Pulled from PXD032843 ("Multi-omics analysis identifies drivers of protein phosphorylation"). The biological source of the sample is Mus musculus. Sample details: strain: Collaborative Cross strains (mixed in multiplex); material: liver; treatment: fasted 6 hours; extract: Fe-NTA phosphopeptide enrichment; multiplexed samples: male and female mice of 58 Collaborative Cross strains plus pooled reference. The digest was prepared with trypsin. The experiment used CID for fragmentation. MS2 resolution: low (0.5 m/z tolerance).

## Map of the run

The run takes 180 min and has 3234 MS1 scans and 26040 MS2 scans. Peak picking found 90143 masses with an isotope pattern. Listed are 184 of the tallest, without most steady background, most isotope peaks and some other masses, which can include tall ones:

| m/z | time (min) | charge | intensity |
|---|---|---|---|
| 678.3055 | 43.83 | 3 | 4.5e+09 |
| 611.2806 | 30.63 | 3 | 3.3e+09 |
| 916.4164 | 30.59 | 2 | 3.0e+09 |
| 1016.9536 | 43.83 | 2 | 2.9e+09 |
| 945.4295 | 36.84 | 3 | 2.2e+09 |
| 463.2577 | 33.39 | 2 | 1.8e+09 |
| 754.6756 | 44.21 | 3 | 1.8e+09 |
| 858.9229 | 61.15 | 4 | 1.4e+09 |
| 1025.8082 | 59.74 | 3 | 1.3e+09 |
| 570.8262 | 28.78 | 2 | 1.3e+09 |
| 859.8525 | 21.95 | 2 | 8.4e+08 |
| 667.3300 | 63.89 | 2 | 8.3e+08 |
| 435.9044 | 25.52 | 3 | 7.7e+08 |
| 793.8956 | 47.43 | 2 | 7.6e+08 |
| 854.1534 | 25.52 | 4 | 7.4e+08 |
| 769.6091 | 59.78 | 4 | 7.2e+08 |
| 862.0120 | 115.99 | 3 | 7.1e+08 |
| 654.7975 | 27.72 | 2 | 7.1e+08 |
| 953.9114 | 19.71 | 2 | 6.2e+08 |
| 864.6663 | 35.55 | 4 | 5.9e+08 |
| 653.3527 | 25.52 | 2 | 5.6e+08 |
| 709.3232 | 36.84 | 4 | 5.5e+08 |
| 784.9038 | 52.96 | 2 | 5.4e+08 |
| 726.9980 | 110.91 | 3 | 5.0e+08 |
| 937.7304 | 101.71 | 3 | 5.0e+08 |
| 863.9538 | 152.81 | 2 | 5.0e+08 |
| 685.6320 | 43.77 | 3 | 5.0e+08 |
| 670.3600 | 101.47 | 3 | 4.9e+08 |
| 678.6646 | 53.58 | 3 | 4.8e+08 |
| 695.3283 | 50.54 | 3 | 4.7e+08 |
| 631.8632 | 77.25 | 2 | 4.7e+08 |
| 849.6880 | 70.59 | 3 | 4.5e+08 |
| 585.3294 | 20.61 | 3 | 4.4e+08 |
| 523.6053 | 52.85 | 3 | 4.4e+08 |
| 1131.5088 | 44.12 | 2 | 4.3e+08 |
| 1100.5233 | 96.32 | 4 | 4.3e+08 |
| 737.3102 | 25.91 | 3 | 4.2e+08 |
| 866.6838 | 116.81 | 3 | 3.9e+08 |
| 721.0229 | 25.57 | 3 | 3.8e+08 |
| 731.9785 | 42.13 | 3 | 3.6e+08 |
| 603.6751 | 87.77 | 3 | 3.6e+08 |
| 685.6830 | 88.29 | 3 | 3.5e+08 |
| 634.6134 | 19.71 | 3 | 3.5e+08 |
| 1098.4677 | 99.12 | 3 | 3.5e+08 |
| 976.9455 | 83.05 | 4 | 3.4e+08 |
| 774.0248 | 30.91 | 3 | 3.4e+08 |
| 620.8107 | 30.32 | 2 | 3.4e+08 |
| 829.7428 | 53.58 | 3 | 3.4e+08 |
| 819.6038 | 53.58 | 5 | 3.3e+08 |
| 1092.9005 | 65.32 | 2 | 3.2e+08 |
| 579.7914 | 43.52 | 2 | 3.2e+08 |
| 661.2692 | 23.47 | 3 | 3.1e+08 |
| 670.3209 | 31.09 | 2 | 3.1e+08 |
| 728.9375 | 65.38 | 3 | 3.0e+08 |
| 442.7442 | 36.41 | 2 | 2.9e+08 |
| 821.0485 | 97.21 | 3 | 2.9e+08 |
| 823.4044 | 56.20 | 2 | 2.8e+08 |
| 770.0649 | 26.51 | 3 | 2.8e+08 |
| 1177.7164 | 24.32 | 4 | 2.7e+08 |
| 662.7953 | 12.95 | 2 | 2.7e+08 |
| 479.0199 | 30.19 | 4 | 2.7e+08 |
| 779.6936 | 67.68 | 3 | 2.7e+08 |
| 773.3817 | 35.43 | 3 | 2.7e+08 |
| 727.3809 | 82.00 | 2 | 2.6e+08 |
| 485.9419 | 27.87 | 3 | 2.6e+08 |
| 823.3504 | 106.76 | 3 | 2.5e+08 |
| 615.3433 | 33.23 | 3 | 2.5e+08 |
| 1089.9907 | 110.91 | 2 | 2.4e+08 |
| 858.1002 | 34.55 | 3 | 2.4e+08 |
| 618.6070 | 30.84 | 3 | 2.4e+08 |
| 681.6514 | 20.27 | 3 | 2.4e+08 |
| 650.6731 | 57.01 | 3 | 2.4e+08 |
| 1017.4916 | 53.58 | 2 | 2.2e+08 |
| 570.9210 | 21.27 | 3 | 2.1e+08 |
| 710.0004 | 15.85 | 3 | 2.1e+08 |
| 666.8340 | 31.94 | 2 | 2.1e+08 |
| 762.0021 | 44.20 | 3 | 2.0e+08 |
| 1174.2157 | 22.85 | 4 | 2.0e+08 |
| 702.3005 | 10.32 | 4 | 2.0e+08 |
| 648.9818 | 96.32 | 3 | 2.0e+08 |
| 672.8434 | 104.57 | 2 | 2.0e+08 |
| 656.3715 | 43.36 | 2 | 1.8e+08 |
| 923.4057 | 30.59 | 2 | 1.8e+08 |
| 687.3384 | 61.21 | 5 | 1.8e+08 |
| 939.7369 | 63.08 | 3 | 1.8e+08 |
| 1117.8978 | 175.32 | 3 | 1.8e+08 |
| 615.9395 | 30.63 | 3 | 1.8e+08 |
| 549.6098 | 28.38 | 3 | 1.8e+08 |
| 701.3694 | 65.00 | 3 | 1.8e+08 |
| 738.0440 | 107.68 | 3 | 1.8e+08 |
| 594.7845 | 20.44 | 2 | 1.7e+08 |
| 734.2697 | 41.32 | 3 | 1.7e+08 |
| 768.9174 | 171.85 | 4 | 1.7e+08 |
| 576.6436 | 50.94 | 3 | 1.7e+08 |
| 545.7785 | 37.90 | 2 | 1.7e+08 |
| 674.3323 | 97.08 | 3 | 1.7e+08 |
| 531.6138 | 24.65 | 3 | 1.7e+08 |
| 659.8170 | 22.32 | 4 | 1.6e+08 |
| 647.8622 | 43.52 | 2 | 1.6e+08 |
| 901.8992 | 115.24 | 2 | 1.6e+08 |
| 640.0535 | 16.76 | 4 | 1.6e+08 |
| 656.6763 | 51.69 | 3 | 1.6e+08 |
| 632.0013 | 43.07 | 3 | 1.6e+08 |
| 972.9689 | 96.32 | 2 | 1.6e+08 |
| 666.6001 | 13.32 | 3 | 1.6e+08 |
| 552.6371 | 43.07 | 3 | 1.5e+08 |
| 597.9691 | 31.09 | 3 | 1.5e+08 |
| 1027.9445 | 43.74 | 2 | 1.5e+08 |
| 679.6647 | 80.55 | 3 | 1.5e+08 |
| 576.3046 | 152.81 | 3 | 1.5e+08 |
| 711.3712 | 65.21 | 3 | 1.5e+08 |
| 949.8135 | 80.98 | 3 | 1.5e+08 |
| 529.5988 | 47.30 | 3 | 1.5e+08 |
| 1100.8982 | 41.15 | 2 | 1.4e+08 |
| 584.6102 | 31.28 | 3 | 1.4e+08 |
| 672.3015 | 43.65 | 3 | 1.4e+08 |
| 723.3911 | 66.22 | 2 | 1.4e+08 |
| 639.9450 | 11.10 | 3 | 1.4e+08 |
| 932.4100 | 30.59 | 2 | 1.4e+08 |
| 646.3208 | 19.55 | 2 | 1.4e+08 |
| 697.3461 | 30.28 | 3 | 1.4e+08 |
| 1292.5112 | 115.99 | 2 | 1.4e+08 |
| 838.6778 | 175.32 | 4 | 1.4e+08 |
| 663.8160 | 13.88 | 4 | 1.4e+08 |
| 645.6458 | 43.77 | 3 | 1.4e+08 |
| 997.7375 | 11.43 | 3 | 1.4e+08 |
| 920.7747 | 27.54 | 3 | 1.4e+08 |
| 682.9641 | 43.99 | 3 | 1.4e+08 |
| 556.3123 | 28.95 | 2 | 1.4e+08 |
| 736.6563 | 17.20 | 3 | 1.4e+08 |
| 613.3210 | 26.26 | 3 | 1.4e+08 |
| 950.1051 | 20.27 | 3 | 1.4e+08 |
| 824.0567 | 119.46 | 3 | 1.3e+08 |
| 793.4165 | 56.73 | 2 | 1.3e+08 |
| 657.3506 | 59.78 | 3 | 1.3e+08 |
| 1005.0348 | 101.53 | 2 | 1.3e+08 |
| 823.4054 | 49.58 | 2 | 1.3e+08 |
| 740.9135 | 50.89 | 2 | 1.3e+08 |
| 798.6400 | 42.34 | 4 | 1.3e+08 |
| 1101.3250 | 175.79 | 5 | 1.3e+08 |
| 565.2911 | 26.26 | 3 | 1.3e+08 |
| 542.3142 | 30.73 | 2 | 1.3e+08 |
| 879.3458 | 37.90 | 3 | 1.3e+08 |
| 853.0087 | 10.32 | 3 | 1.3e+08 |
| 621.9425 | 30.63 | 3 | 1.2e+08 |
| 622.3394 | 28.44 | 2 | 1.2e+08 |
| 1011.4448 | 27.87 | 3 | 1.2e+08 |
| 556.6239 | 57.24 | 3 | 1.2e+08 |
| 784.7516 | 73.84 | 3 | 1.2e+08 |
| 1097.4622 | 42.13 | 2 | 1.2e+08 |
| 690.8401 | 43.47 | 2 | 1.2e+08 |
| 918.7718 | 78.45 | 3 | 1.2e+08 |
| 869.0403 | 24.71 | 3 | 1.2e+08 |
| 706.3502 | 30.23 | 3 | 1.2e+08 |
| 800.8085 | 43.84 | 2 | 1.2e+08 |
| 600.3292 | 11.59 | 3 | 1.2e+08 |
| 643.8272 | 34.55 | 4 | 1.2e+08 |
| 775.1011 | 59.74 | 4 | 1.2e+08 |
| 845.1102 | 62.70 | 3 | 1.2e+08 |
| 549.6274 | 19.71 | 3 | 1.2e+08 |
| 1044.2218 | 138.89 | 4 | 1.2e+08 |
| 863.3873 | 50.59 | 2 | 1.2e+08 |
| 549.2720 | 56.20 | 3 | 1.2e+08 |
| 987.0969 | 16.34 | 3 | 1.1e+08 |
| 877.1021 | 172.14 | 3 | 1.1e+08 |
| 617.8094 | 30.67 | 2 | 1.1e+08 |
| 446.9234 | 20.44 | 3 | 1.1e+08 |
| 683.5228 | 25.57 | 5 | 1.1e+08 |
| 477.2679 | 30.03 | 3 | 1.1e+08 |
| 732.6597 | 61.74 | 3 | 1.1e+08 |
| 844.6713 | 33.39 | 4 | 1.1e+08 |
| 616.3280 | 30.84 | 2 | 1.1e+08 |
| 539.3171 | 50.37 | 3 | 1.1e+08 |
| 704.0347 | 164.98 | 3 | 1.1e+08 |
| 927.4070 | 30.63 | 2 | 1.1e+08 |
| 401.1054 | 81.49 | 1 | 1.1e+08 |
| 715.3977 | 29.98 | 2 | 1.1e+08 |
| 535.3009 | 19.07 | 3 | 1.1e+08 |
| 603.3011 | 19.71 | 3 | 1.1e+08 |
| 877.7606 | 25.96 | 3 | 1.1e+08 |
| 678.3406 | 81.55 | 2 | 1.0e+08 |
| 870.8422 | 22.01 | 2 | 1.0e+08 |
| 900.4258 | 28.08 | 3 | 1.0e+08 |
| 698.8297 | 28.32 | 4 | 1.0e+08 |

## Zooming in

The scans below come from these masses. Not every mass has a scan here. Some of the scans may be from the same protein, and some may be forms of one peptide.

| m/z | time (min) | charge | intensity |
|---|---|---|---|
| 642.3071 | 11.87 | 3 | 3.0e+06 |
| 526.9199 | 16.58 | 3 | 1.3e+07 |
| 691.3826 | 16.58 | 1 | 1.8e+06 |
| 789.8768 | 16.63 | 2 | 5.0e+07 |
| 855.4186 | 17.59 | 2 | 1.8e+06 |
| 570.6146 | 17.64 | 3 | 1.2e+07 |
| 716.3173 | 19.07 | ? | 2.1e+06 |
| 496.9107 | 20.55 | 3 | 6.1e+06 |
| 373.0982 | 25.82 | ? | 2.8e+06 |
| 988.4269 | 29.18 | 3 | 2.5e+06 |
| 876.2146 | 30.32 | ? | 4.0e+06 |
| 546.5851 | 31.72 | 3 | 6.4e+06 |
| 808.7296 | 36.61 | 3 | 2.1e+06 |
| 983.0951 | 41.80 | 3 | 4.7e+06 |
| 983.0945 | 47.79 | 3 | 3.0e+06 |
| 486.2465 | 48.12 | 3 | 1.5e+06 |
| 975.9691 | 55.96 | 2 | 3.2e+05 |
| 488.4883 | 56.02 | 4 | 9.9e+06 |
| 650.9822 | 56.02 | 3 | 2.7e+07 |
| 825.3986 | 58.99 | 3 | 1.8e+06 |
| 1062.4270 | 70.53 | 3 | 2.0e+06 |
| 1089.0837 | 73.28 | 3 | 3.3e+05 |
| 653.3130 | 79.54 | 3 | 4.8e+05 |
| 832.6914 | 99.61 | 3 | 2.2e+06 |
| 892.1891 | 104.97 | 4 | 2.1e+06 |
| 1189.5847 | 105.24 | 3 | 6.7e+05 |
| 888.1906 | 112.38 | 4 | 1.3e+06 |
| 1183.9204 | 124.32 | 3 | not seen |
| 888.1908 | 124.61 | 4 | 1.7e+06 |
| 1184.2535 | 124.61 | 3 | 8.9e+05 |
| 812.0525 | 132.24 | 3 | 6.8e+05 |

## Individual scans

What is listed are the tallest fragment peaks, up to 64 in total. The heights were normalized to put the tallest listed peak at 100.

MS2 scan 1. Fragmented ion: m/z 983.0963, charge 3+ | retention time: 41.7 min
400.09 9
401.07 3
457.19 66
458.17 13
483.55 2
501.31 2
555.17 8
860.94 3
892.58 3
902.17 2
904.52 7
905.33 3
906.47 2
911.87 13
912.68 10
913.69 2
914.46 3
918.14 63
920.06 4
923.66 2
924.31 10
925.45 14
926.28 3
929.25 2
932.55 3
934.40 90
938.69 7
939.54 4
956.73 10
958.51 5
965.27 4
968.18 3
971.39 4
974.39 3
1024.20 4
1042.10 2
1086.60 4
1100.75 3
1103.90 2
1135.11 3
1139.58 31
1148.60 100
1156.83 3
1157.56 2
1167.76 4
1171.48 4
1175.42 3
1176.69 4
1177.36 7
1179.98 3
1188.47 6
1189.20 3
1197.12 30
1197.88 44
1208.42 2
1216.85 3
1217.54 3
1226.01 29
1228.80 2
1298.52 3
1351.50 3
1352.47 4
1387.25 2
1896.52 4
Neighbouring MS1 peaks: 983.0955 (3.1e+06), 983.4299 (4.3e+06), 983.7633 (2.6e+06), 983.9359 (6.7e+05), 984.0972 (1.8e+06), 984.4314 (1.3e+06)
Call: [TMT6plex]-SGT[Phospho]PPRPGSVTNMQADEC[Carbamidomethyl]T[Phospho]ATPQR
Confidence in the match: 45%
Also possible: [TMT6plex]-S[Phospho]GTPPRPGSVTNMQADEC[Carbamidomethyl]T[Phospho]ATPQR 25%; [TMT6plex]-SGT[Phospho]PPRPGSVTNMQADEC[Carbamidomethyl]TAT[Phospho]PQR 10%; other 20%
From: Serine/arginine repetitive matrix protein 2 (Srrm2, Q8BTI8), if the peptide is right
Interpreted peaks (top candidate):
  400.09 y3
  501.31 y4
  1157.56 y9
  1148.60 y20^2
  1197.12 y21^2
  555.17 b3
  1387.25 b23^2
  924.31 y17-98^2
  1139.58 b19-98^2
  1226.01 b21-98^2
  457.19 b3-98 or y7^2
  401.07 y3 iso1

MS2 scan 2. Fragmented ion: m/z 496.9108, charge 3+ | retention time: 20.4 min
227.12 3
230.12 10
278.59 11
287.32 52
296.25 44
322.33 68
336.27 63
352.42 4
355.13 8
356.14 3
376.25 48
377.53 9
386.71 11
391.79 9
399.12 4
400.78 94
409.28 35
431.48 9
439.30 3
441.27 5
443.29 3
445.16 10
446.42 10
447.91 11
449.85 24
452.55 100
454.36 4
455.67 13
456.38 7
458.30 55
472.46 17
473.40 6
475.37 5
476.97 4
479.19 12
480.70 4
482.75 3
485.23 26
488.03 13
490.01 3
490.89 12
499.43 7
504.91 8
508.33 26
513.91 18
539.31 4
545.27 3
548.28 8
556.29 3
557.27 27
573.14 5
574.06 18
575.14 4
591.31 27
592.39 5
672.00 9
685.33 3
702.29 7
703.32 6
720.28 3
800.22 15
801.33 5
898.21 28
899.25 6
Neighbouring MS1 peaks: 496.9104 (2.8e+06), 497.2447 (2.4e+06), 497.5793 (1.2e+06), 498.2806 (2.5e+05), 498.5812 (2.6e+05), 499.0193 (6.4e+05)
Call: [TMT6plex]-SGMS[Phospho]PEQSK[TMT6plex]
Confidence in the match: 55%
Also possible: [TMT6plex]-S[Phospho]GMSPEQSK[TMT6plex] 40%
From: Serine/arginine repetitive matrix protein 2 (Srrm2, Q8BTI8)
Interpreted peaks (top candidate):
  376.25 y1
  591.31 y3
  296.25 y3^2
  720.28 y4
  409.28 y5^2
  898.21 b6
  449.85 b6^2
  513.91 b7^2
  557.27 b8^2
  336.27 b5-98^2
  400.78 b6-98^2
  508.33 b8-98^2
  490.89 precursor-18^3
  592.39 y3 iso1
  899.25 b6 iso1

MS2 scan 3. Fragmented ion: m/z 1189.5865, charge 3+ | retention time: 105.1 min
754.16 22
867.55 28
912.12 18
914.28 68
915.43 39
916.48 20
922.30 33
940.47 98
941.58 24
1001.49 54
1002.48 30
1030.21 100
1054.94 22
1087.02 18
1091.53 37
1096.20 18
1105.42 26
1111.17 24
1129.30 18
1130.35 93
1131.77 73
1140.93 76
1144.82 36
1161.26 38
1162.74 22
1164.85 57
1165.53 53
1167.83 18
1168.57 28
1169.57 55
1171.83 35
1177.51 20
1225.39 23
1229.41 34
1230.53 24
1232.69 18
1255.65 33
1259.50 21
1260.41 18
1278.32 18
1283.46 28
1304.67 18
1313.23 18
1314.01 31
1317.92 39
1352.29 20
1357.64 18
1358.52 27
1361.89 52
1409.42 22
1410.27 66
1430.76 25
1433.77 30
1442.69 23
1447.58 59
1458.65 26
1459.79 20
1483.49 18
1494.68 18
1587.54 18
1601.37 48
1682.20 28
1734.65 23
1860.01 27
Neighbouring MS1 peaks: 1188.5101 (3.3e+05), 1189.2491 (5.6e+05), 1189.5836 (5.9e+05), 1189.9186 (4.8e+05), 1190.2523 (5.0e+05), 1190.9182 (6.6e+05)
Call: [TMT6plex]-GHTQTWPDTSS[Phospho]PEVM[Oxidation]QTQVESPLLQSK[TMT6plex] as its M+1 isotope
Confidence in the match: 55%
Also possible: [TMT6plex]-GHTQTWPDTS[Phospho]SPEVM[Oxidation]QTQVESPLLQSK[TMT6plex] as its M+1 isotope 10%; [TMT6plex]-GHTQTWPDT[Phospho]SSPEVM[Oxidation]QTQVESPLLQSK[TMT6plex] as its M+1 isotope 5%; [TMT6plex]-GHT[Phospho]QTWPDTSSPEVM[Oxidation]QTQVESPLLQSK[TMT6plex] as its M+1 isotope 5%; other 25%
From: Serine/arginine repetitive matrix protein 2 (Srrm2, Q8BTI8)
Interpreted peaks (top candidate):
  914.28 y6
  1001.49 y7
  1130.35 y8
  1229.41 y9
  1458.65 y11
  1030.21 y16^2
  1314.01 y21^2
  1409.42 b11-98
  1734.65 b14-98
  1169.57 b19-98^2
  1225.39 a9
  754.16 b5 or b11^2
  1357.64 y10 or y22-98^2
  915.43 y6 iso1
  1002.48 y7 iso1
  1230.53 y9 iso1
  1459.79 y11 iso1

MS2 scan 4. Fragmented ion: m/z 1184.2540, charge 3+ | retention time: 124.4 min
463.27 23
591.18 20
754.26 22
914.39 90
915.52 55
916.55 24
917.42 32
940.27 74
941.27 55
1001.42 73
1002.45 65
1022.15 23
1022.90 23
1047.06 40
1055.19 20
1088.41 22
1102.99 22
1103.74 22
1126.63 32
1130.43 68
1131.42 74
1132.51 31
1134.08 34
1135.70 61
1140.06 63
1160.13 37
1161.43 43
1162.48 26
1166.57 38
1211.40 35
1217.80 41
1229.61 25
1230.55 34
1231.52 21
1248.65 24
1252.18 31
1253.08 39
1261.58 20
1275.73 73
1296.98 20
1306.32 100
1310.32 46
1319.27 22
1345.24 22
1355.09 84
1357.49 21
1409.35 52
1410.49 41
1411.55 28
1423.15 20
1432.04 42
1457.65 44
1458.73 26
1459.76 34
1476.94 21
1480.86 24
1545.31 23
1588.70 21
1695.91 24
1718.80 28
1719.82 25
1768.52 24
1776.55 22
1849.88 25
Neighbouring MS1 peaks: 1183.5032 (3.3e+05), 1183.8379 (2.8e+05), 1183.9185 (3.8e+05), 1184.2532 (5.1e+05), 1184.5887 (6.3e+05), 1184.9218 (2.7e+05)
Call: [TMT6plex]-GHTQ[Deamidated]TWPDTSS[Phospho]PEVMQTQVESPLLQSK[TMT6plex]
Confidence in the match: 60%
Also possible: [TMT6plex]-GHTQTWPDTSS[Phospho]PEVMQ[Deamidated]TQVESPLLQSK[TMT6plex] 20%; other 20%
From: Serine/arginine repetitive matrix protein 2 (Srrm2, Q8BTI8), if the peptide is right
Interpreted peaks (top candidate):
  463.27 y2
  591.18 y3
  914.39 y6
  1001.42 y7
  1130.43 y8
  1229.61 y9
  1357.49 y10
  1022.15 y16^2
  917.42 b14^2
  1047.06 b16^2
  1161.43 b18^2
  1211.40 b19^2
  1275.73 b20^2
  1319.27 b21^2
  1480.86 b24^2
  754.26 b12-98^2
  1088.41 b17-18^2
  1432.04 b24-98^2
  1296.98 y21-17^2 or y21-18^2
  915.52 y6 iso1

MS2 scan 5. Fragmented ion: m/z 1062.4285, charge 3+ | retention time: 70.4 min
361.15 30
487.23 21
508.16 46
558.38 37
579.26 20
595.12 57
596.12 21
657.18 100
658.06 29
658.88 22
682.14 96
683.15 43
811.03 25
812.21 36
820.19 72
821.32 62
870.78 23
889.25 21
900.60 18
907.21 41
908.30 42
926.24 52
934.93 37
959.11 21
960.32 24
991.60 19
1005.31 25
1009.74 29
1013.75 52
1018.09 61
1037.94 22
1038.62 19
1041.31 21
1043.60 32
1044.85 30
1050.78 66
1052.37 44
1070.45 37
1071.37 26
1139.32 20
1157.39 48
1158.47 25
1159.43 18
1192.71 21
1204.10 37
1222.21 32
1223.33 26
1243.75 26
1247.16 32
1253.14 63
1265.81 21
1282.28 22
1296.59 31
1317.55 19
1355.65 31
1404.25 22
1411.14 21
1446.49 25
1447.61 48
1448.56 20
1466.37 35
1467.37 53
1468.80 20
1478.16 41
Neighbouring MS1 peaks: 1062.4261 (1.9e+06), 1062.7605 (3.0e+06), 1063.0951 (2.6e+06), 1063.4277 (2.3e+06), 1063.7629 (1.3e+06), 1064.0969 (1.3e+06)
Call: [TMT6plex]-SAVAVYSYSC[Carbamidomethyl]EGSEDES[Phospho]EDESSFEGR
Confidence in the match: 55%
Also possible: [TMT6plex]-SAVAVYSYSC[Carbamidomethyl]EGS[Phospho]EDESEDESSFEGR 40%
From: Alpha-ketoglutarate-dependent dioxygenase FTO (Fto, Q8BGW1)
Interpreted peaks (top candidate):
  361.15 y3
  508.16 y4
  595.12 y5
  682.14 y6
  811.03 y7
  926.24 y8
  1222.21 y10
  1466.37 y12
  870.78 y15^2
  934.93 y16^2
  487.23 b3
  558.38 b4
  657.18 b5
  820.19 b6
  907.21 b7
  1070.45 b8
  1157.39 b9
  579.26 b9^2
  1317.55 b10
  1446.49 b11
  889.25 b7-18
  1052.37 b8-18
  1247.16 b21-98^2
  596.12 y5 iso1
  658.06 b5 iso1
  683.15 y6 iso1
  1071.37 b8 iso1
  1158.47 b9 iso1
  1223.33 y10 iso1

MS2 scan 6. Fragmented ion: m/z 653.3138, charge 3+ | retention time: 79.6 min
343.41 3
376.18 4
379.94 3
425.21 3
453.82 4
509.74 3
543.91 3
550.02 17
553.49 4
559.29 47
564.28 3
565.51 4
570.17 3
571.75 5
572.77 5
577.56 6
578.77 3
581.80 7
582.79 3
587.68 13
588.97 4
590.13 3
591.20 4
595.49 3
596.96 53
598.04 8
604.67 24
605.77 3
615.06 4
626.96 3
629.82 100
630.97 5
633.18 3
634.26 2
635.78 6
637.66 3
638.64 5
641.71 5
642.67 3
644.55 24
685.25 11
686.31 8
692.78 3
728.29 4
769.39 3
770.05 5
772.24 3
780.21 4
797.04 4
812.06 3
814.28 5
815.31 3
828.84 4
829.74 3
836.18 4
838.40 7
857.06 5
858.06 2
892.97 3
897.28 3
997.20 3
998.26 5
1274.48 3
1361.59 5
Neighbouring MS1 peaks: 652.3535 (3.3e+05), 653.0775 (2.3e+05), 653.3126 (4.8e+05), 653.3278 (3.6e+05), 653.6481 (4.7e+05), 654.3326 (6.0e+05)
Call: [TMT6plex]-YIGGC[Carbamidomethyl]C[Carbamidomethyl]GFEPYHIR
Confidence in the match: 70%
Also possible: other 30%
From: Betaine--homocysteine S-methyltransferase 1 (Bhmt, O35490) (or a close relative), if the peptide is right
Interpreted peaks:
  425.21 y3
  685.25 y5
  814.28 y6
  509.74 y8^2
  815.31 y6 iso1

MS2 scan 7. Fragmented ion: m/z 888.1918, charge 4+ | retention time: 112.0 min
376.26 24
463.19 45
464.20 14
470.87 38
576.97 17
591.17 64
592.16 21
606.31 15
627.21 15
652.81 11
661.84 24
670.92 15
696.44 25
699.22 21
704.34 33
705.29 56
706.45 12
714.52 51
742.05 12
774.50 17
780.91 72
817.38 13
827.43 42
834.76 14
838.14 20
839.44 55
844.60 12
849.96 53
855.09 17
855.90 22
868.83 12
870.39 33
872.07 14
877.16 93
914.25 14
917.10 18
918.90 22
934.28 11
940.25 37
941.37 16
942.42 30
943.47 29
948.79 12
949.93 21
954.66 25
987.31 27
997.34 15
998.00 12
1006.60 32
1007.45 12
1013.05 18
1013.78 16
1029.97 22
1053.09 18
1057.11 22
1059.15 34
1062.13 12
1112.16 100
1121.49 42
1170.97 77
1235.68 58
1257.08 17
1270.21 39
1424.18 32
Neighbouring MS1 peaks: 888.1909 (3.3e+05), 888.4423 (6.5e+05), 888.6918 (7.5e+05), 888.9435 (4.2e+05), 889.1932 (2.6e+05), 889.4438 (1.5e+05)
Call: [TMT6plex]-GHTQTWPDTSSPEVMQTQVES[Phospho]PLLQSK[TMT6plex]
Confidence in the match: 98%
Also possible: none close
From: Serine/arginine repetitive matrix protein 2 (Srrm2, Q8BTI8)
Interpreted peaks:
  376.26 y1
  463.19 y2
  591.17 y3
  704.34 y4
  817.38 y5
  914.25 y6
  948.79 y14^2
  1013.78 y15^2
  1062.13 y16^2
  1257.08 y20^2
  940.25 b6
  470.87 b6^2
  576.97 b8^2
  627.21 b9^2
  670.92 b10^2
  714.52 b11^2
  827.43 b13^2
  877.16 b14^2
  942.42 b15^2
  1006.60 b16^2
  1057.11 b17^2
  1121.49 b18^2
  1170.97 b19^2
  1053.09 y16-18^2
  606.31 y9-98^2 or y8^2
  464.20 y2 iso1
  592.16 y3 iso1
  941.37 b6 iso1

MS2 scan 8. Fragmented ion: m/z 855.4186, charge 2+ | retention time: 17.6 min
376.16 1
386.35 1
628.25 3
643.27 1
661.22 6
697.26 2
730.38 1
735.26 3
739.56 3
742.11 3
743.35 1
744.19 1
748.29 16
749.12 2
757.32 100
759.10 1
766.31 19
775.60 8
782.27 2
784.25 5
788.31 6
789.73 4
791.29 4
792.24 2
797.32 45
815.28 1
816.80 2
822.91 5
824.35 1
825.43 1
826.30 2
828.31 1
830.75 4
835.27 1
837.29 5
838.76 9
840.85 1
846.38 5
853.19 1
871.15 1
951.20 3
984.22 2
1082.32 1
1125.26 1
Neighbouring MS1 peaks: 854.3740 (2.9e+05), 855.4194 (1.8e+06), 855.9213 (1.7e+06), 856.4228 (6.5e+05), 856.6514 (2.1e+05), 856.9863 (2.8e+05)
Call: [TMT6plex]-REISS[Phospho]S[Phospho]PTSK[TMT6plex]
Confidence in the match: 45%
Also possible: [TMT6plex]-REIS[Phospho]SS[Phospho]PTSK[TMT6plex] 30%; other 25%
From: Serine/arginine repetitive matrix protein 2 (Srrm2, Q8BTI8), if the peptide is right
Interpreted peaks (top candidate):
  661.22 y4
  628.25 b3
  730.38 y5-98
  784.25 b5-98
  846.38 precursor-18^2

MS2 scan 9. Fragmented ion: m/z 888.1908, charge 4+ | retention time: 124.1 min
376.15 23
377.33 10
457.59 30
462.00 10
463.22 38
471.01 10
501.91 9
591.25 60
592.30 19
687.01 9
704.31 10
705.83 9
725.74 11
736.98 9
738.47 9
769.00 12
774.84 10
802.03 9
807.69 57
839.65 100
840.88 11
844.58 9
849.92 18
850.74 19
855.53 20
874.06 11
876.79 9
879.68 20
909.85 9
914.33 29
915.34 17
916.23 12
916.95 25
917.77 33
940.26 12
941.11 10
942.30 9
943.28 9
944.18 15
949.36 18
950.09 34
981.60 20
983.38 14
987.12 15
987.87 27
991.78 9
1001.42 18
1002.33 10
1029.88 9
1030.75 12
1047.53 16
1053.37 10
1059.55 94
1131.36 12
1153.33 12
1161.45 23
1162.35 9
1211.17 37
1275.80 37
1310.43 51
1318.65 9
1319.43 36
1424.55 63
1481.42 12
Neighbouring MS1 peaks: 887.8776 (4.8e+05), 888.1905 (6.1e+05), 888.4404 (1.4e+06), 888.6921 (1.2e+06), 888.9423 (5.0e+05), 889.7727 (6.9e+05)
Call: [TMT6plex]-GHTQTWPDTSS[Phospho]PEVMQTQVESPLLQSK[TMT6plex]
Confidence in the match: 45%
Also possible: [TMT6plex]-GHTQTWPDTSSPEVMQTQVES[Phospho]PLLQSK[TMT6plex] 15%; [TMT6plex]-GHTQTWPDTSSPEVMQT[Phospho]QVESPLLQSK[TMT6plex] 10%; [TMT6plex]-GHTQTWPDTS[Phospho]SPEVMQTQVESPLLQSK[TMT6plex] 10%; other 20%
From: Serine/arginine repetitive matrix protein 2 (Srrm2, Q8BTI8), if the peptide is right
Interpreted peaks (top candidate):
  376.15 y1
  463.22 y2
  591.25 y3
  704.31 y4
  914.33 y6
  457.59 y6^2
  1001.42 y7
  940.26 b6
  916.95 b14^2
  1318.65 b21^2
  1161.45 b19-98^2 or b18^2
  592.30 y3 iso1
  915.34 y6 iso1
  1002.33 y7 iso1

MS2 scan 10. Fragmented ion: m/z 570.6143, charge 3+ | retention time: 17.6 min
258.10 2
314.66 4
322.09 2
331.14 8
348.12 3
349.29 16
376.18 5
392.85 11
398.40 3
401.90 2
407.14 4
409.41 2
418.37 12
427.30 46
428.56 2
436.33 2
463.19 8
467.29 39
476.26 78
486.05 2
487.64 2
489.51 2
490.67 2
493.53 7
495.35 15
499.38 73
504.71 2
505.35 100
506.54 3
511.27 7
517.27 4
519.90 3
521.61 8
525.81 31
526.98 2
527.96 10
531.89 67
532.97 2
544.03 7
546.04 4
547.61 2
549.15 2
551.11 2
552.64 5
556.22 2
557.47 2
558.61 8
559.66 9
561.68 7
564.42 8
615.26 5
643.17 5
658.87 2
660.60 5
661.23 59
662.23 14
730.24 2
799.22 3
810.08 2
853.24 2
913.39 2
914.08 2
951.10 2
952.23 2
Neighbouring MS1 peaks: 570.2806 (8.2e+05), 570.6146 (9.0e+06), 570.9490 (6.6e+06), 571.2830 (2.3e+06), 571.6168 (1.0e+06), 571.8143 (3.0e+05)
Call: [TMT6plex]-REIS[Phospho]SS[Phospho]PTSK[TMT6plex]
Confidence in the match: 95%
Also possible: none close
From: Serine/arginine repetitive matrix protein 2 (Srrm2, Q8BTI8)
Interpreted peaks:
  376.18 y1
  463.19 y2
  661.23 y4
  331.14 y4^2
  730.24 y5-98
  349.29 b4-98^2
  392.85 b5-98^2
  476.26 b6-98^2
  662.23 y4 iso1

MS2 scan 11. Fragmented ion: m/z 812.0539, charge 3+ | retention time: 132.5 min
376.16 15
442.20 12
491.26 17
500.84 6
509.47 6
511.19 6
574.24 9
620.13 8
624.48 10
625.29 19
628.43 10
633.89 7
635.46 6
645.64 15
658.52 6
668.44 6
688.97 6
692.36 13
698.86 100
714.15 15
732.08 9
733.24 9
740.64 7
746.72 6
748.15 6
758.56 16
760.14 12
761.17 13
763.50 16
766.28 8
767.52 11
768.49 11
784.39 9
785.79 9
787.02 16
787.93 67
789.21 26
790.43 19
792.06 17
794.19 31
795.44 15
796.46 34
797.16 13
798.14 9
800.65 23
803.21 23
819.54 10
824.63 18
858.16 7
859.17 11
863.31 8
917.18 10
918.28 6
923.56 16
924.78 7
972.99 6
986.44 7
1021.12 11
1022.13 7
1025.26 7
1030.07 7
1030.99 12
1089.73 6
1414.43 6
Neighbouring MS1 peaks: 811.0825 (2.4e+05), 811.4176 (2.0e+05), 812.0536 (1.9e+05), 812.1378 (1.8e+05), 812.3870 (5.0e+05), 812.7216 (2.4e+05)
Call: [TMT6plex]-AGSNVMQTFTFYAS[Phospho]EDK[TMT6plex]
Confidence in the match: 90%
Also possible: none close
From: Betaine--homocysteine S-methyltransferase 1 (Bhmt, O35490)
Interpreted peaks:
  376.16 y1
  491.26 y2
  620.13 y3
  787.02 y4
  858.16 y5
  511.19 y6^2
  635.46 y8^2
  789.21 b6
  917.18 b7
  633.89 b10^2
  824.63 b13^2
  760.14 y5-98
  986.44 y14-18^2
  500.84 b8-18^2
  574.24 b9-18^2
  859.17 b14-98^2
  923.56 b15-98^2
  1021.12 y6 or b16-18^2
  918.28 b7 iso1

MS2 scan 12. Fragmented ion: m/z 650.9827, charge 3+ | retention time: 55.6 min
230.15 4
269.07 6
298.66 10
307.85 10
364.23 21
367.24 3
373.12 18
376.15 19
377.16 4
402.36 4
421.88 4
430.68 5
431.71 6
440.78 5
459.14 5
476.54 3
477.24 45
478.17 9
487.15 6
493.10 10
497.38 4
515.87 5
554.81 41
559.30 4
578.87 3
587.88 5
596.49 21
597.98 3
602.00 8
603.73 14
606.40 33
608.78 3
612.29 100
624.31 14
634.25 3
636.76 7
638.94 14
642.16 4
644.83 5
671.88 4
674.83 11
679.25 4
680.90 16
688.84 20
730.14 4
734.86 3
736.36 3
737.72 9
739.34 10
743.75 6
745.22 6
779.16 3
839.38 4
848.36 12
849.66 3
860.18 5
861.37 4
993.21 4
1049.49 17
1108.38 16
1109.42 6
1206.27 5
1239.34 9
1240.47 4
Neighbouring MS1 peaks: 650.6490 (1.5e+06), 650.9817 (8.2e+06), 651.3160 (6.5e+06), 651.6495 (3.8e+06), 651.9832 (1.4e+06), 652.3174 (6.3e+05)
Call: [TMT6plex]-HGS[Phospho]WGSGLDMHTK[TMT6plex]
Confidence in the match: 90%
Also possible: [TMT6plex]-HGSWGS[Phospho]GLDMHTK[TMT6plex] 10%
From: Betaine--homocysteine S-methyltransferase 1 (Bhmt, O35490)
Interpreted peaks (top candidate):
  376.15 y1
  477.24 y2
  307.85 y3^2
  430.68 y5^2
  515.87 y7^2
  559.30 y8^2
  587.88 y9^2
  680.90 y10^2
  367.24 b1
  603.73 b9^2
  737.72 b11^2
  596.49 y3-18
  679.25 b4-98
  736.36 b5-98
  440.78 b7-98^2
  497.38 b8-98^2
  554.81 b9-98^2
  688.84 b11-98^2
  739.34 b12-98^2
  373.12 y4^2 or y8^3
  377.16 y1 iso1
  478.17 y2 iso1

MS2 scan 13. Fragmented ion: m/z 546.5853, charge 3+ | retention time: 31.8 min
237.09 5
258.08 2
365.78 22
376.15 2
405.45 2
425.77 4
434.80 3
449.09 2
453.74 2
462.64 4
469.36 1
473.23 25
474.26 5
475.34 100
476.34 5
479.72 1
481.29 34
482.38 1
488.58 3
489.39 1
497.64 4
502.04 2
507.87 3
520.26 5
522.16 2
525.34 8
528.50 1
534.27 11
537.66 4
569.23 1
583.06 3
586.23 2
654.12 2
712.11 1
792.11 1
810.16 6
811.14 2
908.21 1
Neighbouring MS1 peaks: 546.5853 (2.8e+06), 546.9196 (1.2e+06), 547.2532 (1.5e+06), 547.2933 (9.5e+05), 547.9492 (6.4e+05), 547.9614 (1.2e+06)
Call: [TMT6plex]-S[Phospho]LSGSS[Phospho]PC[Carbamidomethyl]PK[TMT6plex]
Confidence in the match: 40%
Also possible: [TMT6plex]-SLS[Phospho]GSS[Phospho]PC[Carbamidomethyl]PK[TMT6plex] 35%; [TMT6plex]-SLSGS[Phospho]S[Phospho]PC[Carbamidomethyl]PK[TMT6plex] 10%; [TMT6plex]-S[Phospho]LSGS[Phospho]SPC[Carbamidomethyl]PK[TMT6plex] 5%
From: Serine/arginine repetitive matrix protein 2 (Srrm2, Q8BTI8)
Interpreted peaks (top candidate):
  376.15 y1
  473.23 y2
  237.09 y2^2
  365.78 y4^2
  449.09 y5^2
  534.27 b8-98^2
  474.26 y2 iso1

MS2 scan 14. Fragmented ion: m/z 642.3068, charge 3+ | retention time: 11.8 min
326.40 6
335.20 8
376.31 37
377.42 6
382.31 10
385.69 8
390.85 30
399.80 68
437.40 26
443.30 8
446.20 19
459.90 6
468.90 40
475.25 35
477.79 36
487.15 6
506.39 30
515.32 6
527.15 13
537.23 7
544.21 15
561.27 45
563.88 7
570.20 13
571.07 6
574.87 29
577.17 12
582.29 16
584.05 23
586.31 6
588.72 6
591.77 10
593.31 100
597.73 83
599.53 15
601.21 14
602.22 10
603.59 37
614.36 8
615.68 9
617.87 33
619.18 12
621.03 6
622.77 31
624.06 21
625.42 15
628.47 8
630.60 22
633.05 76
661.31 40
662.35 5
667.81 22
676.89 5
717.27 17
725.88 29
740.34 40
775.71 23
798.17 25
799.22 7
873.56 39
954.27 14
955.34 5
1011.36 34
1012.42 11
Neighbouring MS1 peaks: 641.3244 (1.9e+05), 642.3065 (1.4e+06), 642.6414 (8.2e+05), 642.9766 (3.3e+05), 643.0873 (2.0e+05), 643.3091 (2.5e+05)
Call: [TMT6plex]-QSHSESS[Phospho]PDGEVK[TMT6plex]
Confidence in the match: 90%
Also possible: [TMT6plex]-QSHSES[Phospho]SPDGEVK[TMT6plex] 5%
From: Serine/arginine repetitive matrix protein 2 (Srrm2, Q8BTI8)
Interpreted peaks (top candidate):
  376.31 y1
  475.25 y2
  661.31 y4
  873.56 y6
  437.40 y6^2
  582.29 b3
  335.20 b4^2
  798.17 b5
  399.80 b5^2
  443.30 b6^2
  527.15 b7^2
  633.05 b9^2
  725.88 b11^2
  586.31 y3-18
  515.32 y8-98^2
  477.79 b7-98^2
  584.05 b9-98^2
  676.89 b11-98^2
  377.42 y1 iso1
  662.35 y4 iso1
  799.22 b5 iso1

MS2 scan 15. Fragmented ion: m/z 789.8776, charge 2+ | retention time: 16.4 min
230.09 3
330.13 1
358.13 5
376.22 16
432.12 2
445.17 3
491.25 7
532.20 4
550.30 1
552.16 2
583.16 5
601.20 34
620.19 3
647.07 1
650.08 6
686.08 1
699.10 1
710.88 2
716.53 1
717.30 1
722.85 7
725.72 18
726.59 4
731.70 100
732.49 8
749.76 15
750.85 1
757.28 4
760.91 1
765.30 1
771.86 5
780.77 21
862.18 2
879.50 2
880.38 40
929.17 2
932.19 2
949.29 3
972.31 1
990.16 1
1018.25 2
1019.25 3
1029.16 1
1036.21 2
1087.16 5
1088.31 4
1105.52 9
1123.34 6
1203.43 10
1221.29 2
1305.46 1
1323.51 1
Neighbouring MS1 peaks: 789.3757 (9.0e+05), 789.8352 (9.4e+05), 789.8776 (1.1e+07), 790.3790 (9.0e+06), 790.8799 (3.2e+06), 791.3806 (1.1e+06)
Call: [TMT6plex]-QSSS[Phospho]PYEDK[TMT6plex]
Confidence in the match: 98%
Also possible: none close
From: Serine/arginine repetitive matrix protein 2 (Srrm2, Q8BTI8)
Interpreted peaks:
  376.22 y1
  491.25 y2
  620.19 y3
  880.38 y5
  358.13 b1
  445.17 b2
  532.20 b3
  1203.43 b8
  765.30 y4-18
  949.29 y6-98
  1123.34 y8-98
  601.20 b4-98
  1105.52 b8-98
  330.13 a1
  780.77 precursor-18^2

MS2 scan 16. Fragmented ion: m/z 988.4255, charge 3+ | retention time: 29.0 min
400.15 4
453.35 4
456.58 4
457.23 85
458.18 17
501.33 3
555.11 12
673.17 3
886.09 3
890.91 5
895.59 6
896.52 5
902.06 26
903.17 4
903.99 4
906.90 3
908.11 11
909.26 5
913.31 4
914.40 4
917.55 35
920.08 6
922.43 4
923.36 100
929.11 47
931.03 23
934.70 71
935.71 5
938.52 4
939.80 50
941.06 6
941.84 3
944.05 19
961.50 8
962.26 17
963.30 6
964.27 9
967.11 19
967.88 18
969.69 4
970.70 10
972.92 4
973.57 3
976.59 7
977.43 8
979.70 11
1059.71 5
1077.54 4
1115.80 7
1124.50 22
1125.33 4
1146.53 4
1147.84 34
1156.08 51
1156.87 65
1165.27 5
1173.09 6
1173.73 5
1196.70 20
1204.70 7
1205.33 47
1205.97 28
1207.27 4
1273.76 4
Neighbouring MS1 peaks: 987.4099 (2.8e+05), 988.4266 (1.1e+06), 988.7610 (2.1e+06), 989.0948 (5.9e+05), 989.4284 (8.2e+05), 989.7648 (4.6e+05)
Call: [TMT6plex]-SGT[Phospho]PPRPGSVT[Phospho]NM[Oxidation]QADEC[Carbamidomethyl]TATPQR
Confidence in the match: 30%
Also possible: [TMT6plex]-S[Phospho]GTPPRPGSVT[Phospho]NM[Oxidation]QADEC[Carbamidomethyl]TATPQR 30%; [TMT6plex]-SGT[Phospho]PPRPGS[Phospho]VTNM[Oxidation]QADEC[Carbamidomethyl]TATPQR 10%; [TMT6plex]-S[Phospho]GTPPRPGS[Phospho]VTNM[Oxidation]QADEC[Carbamidomethyl]TATPQR 10%; other 20%
From: Serine/arginine repetitive matrix protein 2 (Srrm2, Q8BTI8)
Interpreted peaks (top candidate):
  400.15 y3
  501.33 y4
  962.26 y8
  1077.54 y9
  1156.87 y20^2
  1205.33 y21^2
  555.11 b3
  1146.53 b9
  1196.70 b19^2
  903.99 y16-98^2
  457.23 b3-98
  961.50 b8-98
  944.05 b15^2 or y16-18^2
  458.18 b3-98 iso1
  963.30 y8 iso1

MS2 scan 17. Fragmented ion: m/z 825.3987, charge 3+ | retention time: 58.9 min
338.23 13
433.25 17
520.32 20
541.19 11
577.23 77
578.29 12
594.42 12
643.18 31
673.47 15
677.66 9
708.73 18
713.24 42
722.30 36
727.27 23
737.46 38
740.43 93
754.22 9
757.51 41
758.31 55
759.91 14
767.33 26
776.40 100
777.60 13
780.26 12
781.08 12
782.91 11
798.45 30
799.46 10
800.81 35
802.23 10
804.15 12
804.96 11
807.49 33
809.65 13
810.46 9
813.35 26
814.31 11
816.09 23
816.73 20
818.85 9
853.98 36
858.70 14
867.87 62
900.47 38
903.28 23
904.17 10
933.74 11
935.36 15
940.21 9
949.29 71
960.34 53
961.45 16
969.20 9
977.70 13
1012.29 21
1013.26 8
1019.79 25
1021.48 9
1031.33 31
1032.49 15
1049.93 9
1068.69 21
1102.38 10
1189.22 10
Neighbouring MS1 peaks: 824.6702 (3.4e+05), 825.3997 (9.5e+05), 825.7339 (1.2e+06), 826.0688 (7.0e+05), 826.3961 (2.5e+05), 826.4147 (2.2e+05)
Call: [TMT6plex]-RSSC[Carbamidomethyl]VS[Phospho]LGESAAGYYGSGK[TMT6plex]
Confidence in the match: 65%
Also possible: [TMT6plex]-RS[Phospho]SC[Carbamidomethyl]VSLGESAAGYYGSGK[TMT6plex] 15%; [TMT6plex]-RSS[Phospho]C[Carbamidomethyl]VSLGESAAGYYGSGK[TMT6plex] 15%; [TMT6plex]-RSSC[Carbamidomethyl]VSLGES[Phospho]AAGYYGSGK[TMT6plex] 10%
From: cGMP-inhibited 3',5'-cyclic phosphodiesterase 3B (Pde3b, Q61409)
Interpreted peaks (top candidate):
  433.25 y2
  520.32 y3
  577.23 y4
  740.43 y5
  903.28 y6
  960.34 y7
  1031.33 y8
  1102.38 y9
  643.18 b9^2
  722.30 b11^2
  758.31 b12^2
  867.87 b14^2
  949.29 b15^2
  977.70 b16^2
  1021.48 b17^2
  1049.93 b18^2
  802.23 b5-17
  594.42 b9-98^2
  673.47 b11-98^2
  713.24 b11-18^2
  708.73 b12-98^2
  737.46 b13-98^2
  818.85 b14-98^2
  900.47 b15-98^2
  578.29 y4 iso1
  904.17 y6 iso1
  961.45 y7 iso1
  1032.49 y8 iso1

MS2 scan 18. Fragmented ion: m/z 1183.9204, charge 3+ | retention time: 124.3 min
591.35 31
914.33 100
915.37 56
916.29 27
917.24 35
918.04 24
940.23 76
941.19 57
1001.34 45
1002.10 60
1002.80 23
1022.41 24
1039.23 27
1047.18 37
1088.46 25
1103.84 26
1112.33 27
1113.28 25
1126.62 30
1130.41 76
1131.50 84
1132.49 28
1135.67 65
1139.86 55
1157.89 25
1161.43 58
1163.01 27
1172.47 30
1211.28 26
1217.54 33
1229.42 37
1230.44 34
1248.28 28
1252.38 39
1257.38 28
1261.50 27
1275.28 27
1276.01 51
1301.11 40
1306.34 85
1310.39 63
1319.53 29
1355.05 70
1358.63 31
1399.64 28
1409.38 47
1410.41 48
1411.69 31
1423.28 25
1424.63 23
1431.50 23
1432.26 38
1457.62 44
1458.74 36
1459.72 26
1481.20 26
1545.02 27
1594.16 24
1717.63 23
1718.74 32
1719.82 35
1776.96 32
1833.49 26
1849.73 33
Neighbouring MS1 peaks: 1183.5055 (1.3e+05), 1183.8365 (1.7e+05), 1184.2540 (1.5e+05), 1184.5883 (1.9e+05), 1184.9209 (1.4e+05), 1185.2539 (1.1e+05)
The same neutral mass as scan 7, at another charge, but 12 min later. A modification may sit on another residue here, which would move the fragments between the two sites. Shared peaks include scan 7's b6, y6 and y20^2.
Call: [TMT6plex]-GHTQTWPDTSS[Phospho]PEVMQTQVESPLLQSK[TMT6plex]
Confidence in the match: 55%
Also possible: [TMT6plex]-GHTQTWPDTS[Phospho]SPEVMQTQVESPLLQSK[TMT6plex] 15%; [TMT6plex]-GHTQTWPDT[Phospho]SSPEVMQTQVESPLLQSK[TMT6plex] 5%; [TMT6plex]-GHTQT[Phospho]WPDTSSPEVMQTQVESPLLQSK[TMT6plex] 5%; other 20%
From: Serine/arginine repetitive matrix protein 2 (Srrm2, Q8BTI8)
Interpreted peaks (top candidate):
  914.33 y6
  1001.34 y7
  1130.41 y8
  1229.42 y9
  1717.63 y13
  1022.41 y16^2
  1257.38 y20^2
  940.23 b6
  917.24 b14^2
  1275.28 b20^2
  1423.28 b23^2
  1409.38 b11-98
  1431.50 b24-98^2
  1088.46 y26^3 or b17-17^2
  1112.33 b18-98^2 or y8-18
  1161.43 b19-98^2 or b18^2
  915.37 y6 iso1
  941.19 b6 iso1
  1230.44 y9 iso1
  1410.41 b11-98 iso1

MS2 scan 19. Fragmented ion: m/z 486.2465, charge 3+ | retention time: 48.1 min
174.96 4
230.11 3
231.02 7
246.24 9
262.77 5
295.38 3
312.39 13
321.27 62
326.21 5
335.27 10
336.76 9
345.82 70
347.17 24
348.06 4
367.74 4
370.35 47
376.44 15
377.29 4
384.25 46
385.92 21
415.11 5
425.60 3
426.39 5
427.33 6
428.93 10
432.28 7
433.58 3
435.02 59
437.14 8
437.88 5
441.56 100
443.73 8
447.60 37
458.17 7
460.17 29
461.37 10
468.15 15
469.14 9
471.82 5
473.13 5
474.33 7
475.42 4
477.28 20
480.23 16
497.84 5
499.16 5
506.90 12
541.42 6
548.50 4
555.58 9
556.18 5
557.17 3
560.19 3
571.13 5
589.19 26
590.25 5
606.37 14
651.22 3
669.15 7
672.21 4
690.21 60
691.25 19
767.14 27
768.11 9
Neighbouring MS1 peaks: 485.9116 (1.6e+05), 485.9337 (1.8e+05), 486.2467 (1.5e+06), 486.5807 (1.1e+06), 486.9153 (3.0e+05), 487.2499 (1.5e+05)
Call: [TMT6plex]-SSS[Phospho]PVTELTAR
Confidence in the match: 60%
Also possible: [TMT6plex]-S[Phospho]SSPVTELTAR 20%; [TMT6plex]-SS[Phospho]SPVTELTAR 15%
From: Serine/arginine repetitive matrix protein 2 (Srrm2, Q8BTI8)
Interpreted peaks (top candidate):
  174.96 y1
  246.24 y2
  347.17 y3
  460.17 y4
  589.19 y5
  690.21 y6
  345.82 y6^2
  443.73 y8^2
  767.14 b5
  384.25 b5^2
  435.02 b6^2
  555.58 b8^2
  606.37 b9^2
  336.76 y6-18^2
  473.13 b3-98
  335.27 b5-98^2
  506.90 b8-98^2
  480.23 precursor-18^3
  590.25 y5 iso1
  691.25 y6 iso1
  768.11 b5 iso1

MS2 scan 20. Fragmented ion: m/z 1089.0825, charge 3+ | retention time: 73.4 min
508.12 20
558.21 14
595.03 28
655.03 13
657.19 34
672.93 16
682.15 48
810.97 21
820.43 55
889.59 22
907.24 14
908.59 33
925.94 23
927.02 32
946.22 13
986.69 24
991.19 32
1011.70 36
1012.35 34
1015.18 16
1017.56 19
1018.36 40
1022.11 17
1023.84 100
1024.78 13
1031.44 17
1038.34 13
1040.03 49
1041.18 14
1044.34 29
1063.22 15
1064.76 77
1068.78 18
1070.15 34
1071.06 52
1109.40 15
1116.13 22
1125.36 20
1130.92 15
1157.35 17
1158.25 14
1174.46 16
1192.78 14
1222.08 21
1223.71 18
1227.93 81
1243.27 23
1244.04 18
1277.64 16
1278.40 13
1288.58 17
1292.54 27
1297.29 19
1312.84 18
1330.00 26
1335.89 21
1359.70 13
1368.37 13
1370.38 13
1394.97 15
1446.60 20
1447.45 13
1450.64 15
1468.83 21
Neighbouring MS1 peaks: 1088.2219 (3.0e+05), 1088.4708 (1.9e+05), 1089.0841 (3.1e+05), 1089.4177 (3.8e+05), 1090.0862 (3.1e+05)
Call: [TMT6plex]-SAVAVYSYSC[Carbamidomethyl]EGS[Phospho]EDES[Phospho]EDESSFEGR
Confidence in the match: 55%
Also possible: [TMT6plex]-SAVAVYSYS[Phospho]C[Carbamidomethyl]EGSEDES[Phospho]EDESSFEGR 25%; [TMT6plex]-SAVAVYSYS[Phospho]C[Carbamidomethyl]EGS[Phospho]EDESEDESSFEGR 5%
From: Alpha-ketoglutarate-dependent dioxygenase FTO (Fto, Q8BGW1)
Interpreted peaks (top candidate):
  508.12 y4
  595.03 y5
  682.15 y6
  810.97 y7
  1222.08 y10
  1223.71 y20^2
  558.21 b4
  657.19 b5
  820.43 b6
  907.24 b7
  1070.15 b8
  1157.35 b9
  1446.60 b11
  1022.11 b16^2
  1227.93 b19^2
  1292.54 b20^2
  1335.89 b21^2
  1368.37 y12-98
  1130.92 y19-98^2
  1174.46 y20-98^2
  908.59 b15-98^2
  1243.27 b20-98^2
  1370.38 b22-18^2
  925.94 y8 or y16-98^2
  1158.25 b9 iso1
  1447.45 b11 iso1

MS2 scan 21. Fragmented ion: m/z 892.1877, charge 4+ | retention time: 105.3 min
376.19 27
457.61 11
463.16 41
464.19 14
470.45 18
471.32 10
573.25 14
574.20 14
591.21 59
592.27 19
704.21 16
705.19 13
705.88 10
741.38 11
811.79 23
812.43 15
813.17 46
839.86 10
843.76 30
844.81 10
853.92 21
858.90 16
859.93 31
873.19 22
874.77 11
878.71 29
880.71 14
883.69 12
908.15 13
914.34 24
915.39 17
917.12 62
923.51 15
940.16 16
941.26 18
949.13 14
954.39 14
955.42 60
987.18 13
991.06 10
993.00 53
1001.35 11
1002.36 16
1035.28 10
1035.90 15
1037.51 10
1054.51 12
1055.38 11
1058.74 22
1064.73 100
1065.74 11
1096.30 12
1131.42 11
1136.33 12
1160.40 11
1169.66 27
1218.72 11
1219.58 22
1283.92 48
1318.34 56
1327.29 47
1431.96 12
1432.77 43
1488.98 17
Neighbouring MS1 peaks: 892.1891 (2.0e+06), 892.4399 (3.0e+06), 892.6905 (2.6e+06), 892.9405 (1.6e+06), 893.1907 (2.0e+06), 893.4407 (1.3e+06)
Relative to scan 7, the neutral mass is about 15.98 Da heavier. The peaks in common include that scan's y1, y2, y3, y4 and y6.
Call: [TMT6plex]-GHTQTWPDTSS[Phospho]PEVM[Oxidation]QTQVESPLLQSK[TMT6plex]
Confidence in the match: 70%
Also possible: [TMT6plex]-GHTQTWPDTS[Phospho]SPEVM[Oxidation]QTQVESPLLQSK[TMT6plex] 15%; [TMT6plex]-GHTQTWPDT[Phospho]SSPEVM[Oxidation]QTQVESPLLQSK[TMT6plex] 5%
From: Serine/arginine repetitive matrix protein 2 (Srrm2, Q8BTI8)
Interpreted peaks (top candidate):
  376.19 y1
  463.16 y2
  591.21 y3
  704.21 y4
  914.34 y6
  1001.35 y7
  1037.51 b7
  1054.51 b16^2
  1218.72 b19^2
  1431.96 b23^2
  573.25 y3-18
  574.20 y3-17
  1064.73 y17-98^2
  941.26 b15-98^2
  1169.66 b19-98^2
  917.12 y14^2 or b14^2
  464.19 y2 iso1
  592.27 y3 iso1
  915.39 y6 iso1

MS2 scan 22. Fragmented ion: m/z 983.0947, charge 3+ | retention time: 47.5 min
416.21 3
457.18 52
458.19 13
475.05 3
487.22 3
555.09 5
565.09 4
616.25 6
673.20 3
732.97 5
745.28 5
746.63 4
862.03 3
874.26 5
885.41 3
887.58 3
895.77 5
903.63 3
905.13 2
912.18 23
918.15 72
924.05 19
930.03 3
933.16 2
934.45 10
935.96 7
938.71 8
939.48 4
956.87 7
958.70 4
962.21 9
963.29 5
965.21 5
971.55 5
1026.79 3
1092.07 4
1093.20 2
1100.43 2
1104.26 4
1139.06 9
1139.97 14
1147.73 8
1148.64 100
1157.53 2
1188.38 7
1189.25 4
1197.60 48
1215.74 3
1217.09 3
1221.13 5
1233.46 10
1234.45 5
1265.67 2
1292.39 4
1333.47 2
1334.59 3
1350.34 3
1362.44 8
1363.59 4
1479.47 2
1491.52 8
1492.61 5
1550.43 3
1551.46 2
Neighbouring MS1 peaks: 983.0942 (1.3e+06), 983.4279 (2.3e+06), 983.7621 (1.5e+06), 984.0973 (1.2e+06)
Call: [TMT6plex]-SGT[Phospho]PPRPGS[Phospho]VTNMQADEC[Carbamidomethyl]TATPQR
Confidence in the match: 30%
Also possible: [TMT6plex]-SGT[Phospho]PPRPGSVT[Phospho]NMQADEC[Carbamidomethyl]TATPQR 15%; [TMT6plex]-S[Phospho]GTPPRPGS[Phospho]VTNMQADEC[Carbamidomethyl]TATPQR 15%; [TMT6plex]-S[Phospho]GTPPRPGSVT[Phospho]NMQADEC[Carbamidomethyl]TATPQR 10%; other 30%
From: Serine/arginine repetitive matrix protein 2 (Srrm2, Q8BTI8), if the peptide is right
Interpreted peaks (top candidate):
  673.20 y6
  962.21 y8
  555.09 b3
  895.77 y16-98^2
  924.05 y17-98^2
  457.18 b3-98
  1148.64 y20^2 or y10
  458.19 b3-98 iso1
  963.29 y8 iso1

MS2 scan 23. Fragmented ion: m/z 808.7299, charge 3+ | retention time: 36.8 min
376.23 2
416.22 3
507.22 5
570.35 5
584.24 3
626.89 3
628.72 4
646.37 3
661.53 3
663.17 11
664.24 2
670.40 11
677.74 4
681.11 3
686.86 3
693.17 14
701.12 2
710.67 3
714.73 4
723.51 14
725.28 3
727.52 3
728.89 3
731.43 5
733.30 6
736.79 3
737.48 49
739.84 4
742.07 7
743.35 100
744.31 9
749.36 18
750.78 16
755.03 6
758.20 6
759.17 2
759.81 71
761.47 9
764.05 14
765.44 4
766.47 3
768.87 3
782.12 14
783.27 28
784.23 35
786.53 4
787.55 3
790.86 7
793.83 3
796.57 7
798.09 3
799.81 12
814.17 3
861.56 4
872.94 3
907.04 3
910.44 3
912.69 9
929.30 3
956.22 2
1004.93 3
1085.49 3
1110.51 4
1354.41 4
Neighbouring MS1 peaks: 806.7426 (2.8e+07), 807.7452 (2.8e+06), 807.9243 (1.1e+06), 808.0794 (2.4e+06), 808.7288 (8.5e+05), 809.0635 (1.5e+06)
Call: [TMT6plex]-HAS[Phospho]SS[Phospho]PESLK[TMT6plex]PTPAPGSR
Confidence in the match: 80%
Also possible: [TMT6plex]-HAS[Phospho]S[Phospho]SPESLK[TMT6plex]PTPAPGSR 10%
From: Serine/arginine repetitive matrix protein 2 (Srrm2, Q8BTI8)
Interpreted peaks (top candidate):
  416.22 y4
  584.24 y6
  570.35 y9^2
  626.89 y10^2
  783.27 y13^2
  910.44 y15^2
  663.17 y16^3
  1085.49 b7
  750.78 b17^3
  765.44 y8-17
  507.22 b3-98
  761.47 b5-98
  670.40 y11^2 or b14^3

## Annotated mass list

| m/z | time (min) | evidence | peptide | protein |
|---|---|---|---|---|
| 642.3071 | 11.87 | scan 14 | [TMT6plex]-QSHSESS[Phospho]PDGEVK[TMT6plex] (site uncertain) | Srrm2 |
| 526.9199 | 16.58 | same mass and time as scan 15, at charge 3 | [TMT6plex]-QSSS[Phospho]PYEDK[TMT6plex] | Srrm2 |
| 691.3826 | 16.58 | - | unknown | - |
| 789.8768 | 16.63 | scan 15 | [TMT6plex]-QSSS[Phospho]PYEDK[TMT6plex] | Srrm2 |
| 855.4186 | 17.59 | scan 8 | [TMT6plex]-REISS[Phospho]S[Phospho]PTSK[TMT6plex] (only a guess) | Srrm2, if the peptide is right |
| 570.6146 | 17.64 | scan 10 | [TMT6plex]-REIS[Phospho]SS[Phospho]PTSK[TMT6plex] | Srrm2 |
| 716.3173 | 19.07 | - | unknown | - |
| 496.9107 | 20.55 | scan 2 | [TMT6plex]-SGMS[Phospho]PEQSK[TMT6plex] (site uncertain) | Srrm2 |
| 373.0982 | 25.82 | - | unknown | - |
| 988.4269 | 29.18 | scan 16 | [TMT6plex]-SGT[Phospho]PPRPGSVT[Phospho]NM[Oxidation]QADEC[Carbamidomethyl]TATPQR (site uncertain) | Srrm2 |
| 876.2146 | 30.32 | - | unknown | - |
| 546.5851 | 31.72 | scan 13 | [TMT6plex]-S[Phospho]LSGSS[Phospho]PC[Carbamidomethyl]PK[TMT6plex] (site uncertain) | Srrm2 |
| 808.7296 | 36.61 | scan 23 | [TMT6plex]-HAS[Phospho]SS[Phospho]PESLK[TMT6plex]PTPAPGSR (site uncertain) | Srrm2 |
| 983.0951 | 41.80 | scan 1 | [TMT6plex]-SGT[Phospho]PPRPGSVTNMQADEC[Carbamidomethyl]T[Phospho]ATPQR (only a guess) | Srrm2, if the peptide is right |
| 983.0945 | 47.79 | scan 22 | [TMT6plex]-SGT[Phospho]PPRPGS[Phospho]VTNMQADEC[Carbamidomethyl]TATPQR (only a guess) | Srrm2, if the peptide is right |
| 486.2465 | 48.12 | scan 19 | [TMT6plex]-SSS[Phospho]PVTELTAR (site uncertain) | Srrm2 |
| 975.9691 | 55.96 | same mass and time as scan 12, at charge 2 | [TMT6plex]-HGS[Phospho]WGSGLDMHTK[TMT6plex] (site uncertain) | Bhmt |
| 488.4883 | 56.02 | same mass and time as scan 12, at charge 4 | [TMT6plex]-HGS[Phospho]WGSGLDMHTK[TMT6plex] (site uncertain) | Bhmt |
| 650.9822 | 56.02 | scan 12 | [TMT6plex]-HGS[Phospho]WGSGLDMHTK[TMT6plex] (site uncertain) | Bhmt |
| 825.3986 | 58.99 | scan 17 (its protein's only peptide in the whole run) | [TMT6plex]-RSSC[Carbamidomethyl]VS[Phospho]LGESAAGYYGSGK[TMT6plex] (site uncertain) | Pde3b (rests on one peptide) |
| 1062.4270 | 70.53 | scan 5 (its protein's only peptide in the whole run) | [TMT6plex]-SAVAVYSYSC[Carbamidomethyl]EGSEDES[Phospho]EDESSFEGR (site uncertain) | Fto (rests on one peptide) |
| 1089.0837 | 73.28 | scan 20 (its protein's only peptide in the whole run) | [TMT6plex]-SAVAVYSYSC[Carbamidomethyl]EGS[Phospho]EDES[Phospho]EDESSFEGR (site uncertain) | Fto (rests on one peptide) |
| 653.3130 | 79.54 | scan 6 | [TMT6plex]-YIGGC[Carbamidomethyl]C[Carbamidomethyl]GFEPYHIR (uncertain) | Bhmt (or a close relative), if the peptide is right |
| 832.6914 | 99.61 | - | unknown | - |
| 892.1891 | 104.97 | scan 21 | [TMT6plex]-GHTQTWPDTSS[Phospho]PEVM[Oxidation]QTQVESPLLQSK[TMT6plex] (site uncertain) | Srrm2 |
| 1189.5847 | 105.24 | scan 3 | [TMT6plex]-GHTQTWPDTSS[Phospho]PEVM[Oxidation]QTQVESPLLQSK[TMT6plex] as its M+1 isotope (site uncertain) | Srrm2 |
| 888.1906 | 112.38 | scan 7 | [TMT6plex]-GHTQTWPDTSSPEVMQTQVES[Phospho]PLLQSK[TMT6plex] | Srrm2 |
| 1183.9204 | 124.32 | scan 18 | [TMT6plex]-GHTQTWPDTSS[Phospho]PEVMQTQVESPLLQSK[TMT6plex] (site uncertain) | Srrm2 |
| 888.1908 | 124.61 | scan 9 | [TMT6plex]-GHTQTWPDTSS[Phospho]PEVMQTQVESPLLQSK[TMT6plex] (only a guess) | Srrm2, if the peptide is right |
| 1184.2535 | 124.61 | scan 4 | [TMT6plex]-GHTQ[Deamidated]TWPDTSS[Phospho]PEVMQTQVESPLLQSK[TMT6plex] (uncertain) | Srrm2, if the peptide is right |
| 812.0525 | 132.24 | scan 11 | [TMT6plex]-AGSNVMQTFTFYAS[Phospho]EDK[TMT6plex] | Bhmt |

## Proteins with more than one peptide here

- Scans 2, 3, 7, 10, 13, 14, 15, 16, 18, 19, 21 and 23: 9 peptides of Serine/arginine repetitive matrix protein 2 (Srrm2, Q8BTI8). These scans cover residues 330-338, 431-458, 773-782, 821-857, 1028-1054, 1066-1076 and 1094-1102 of its 2703 residues. Scans 1, 4, 8, 9 and 22 may belong here too.
- Scans 11 and 12: 2 peptides of Betaine--homocysteine S-methyltransferase 1 (Bhmt, O35490). These scans cover residues 66-82 and 328-340 of its 407 residues. Scan 6 may belong here too.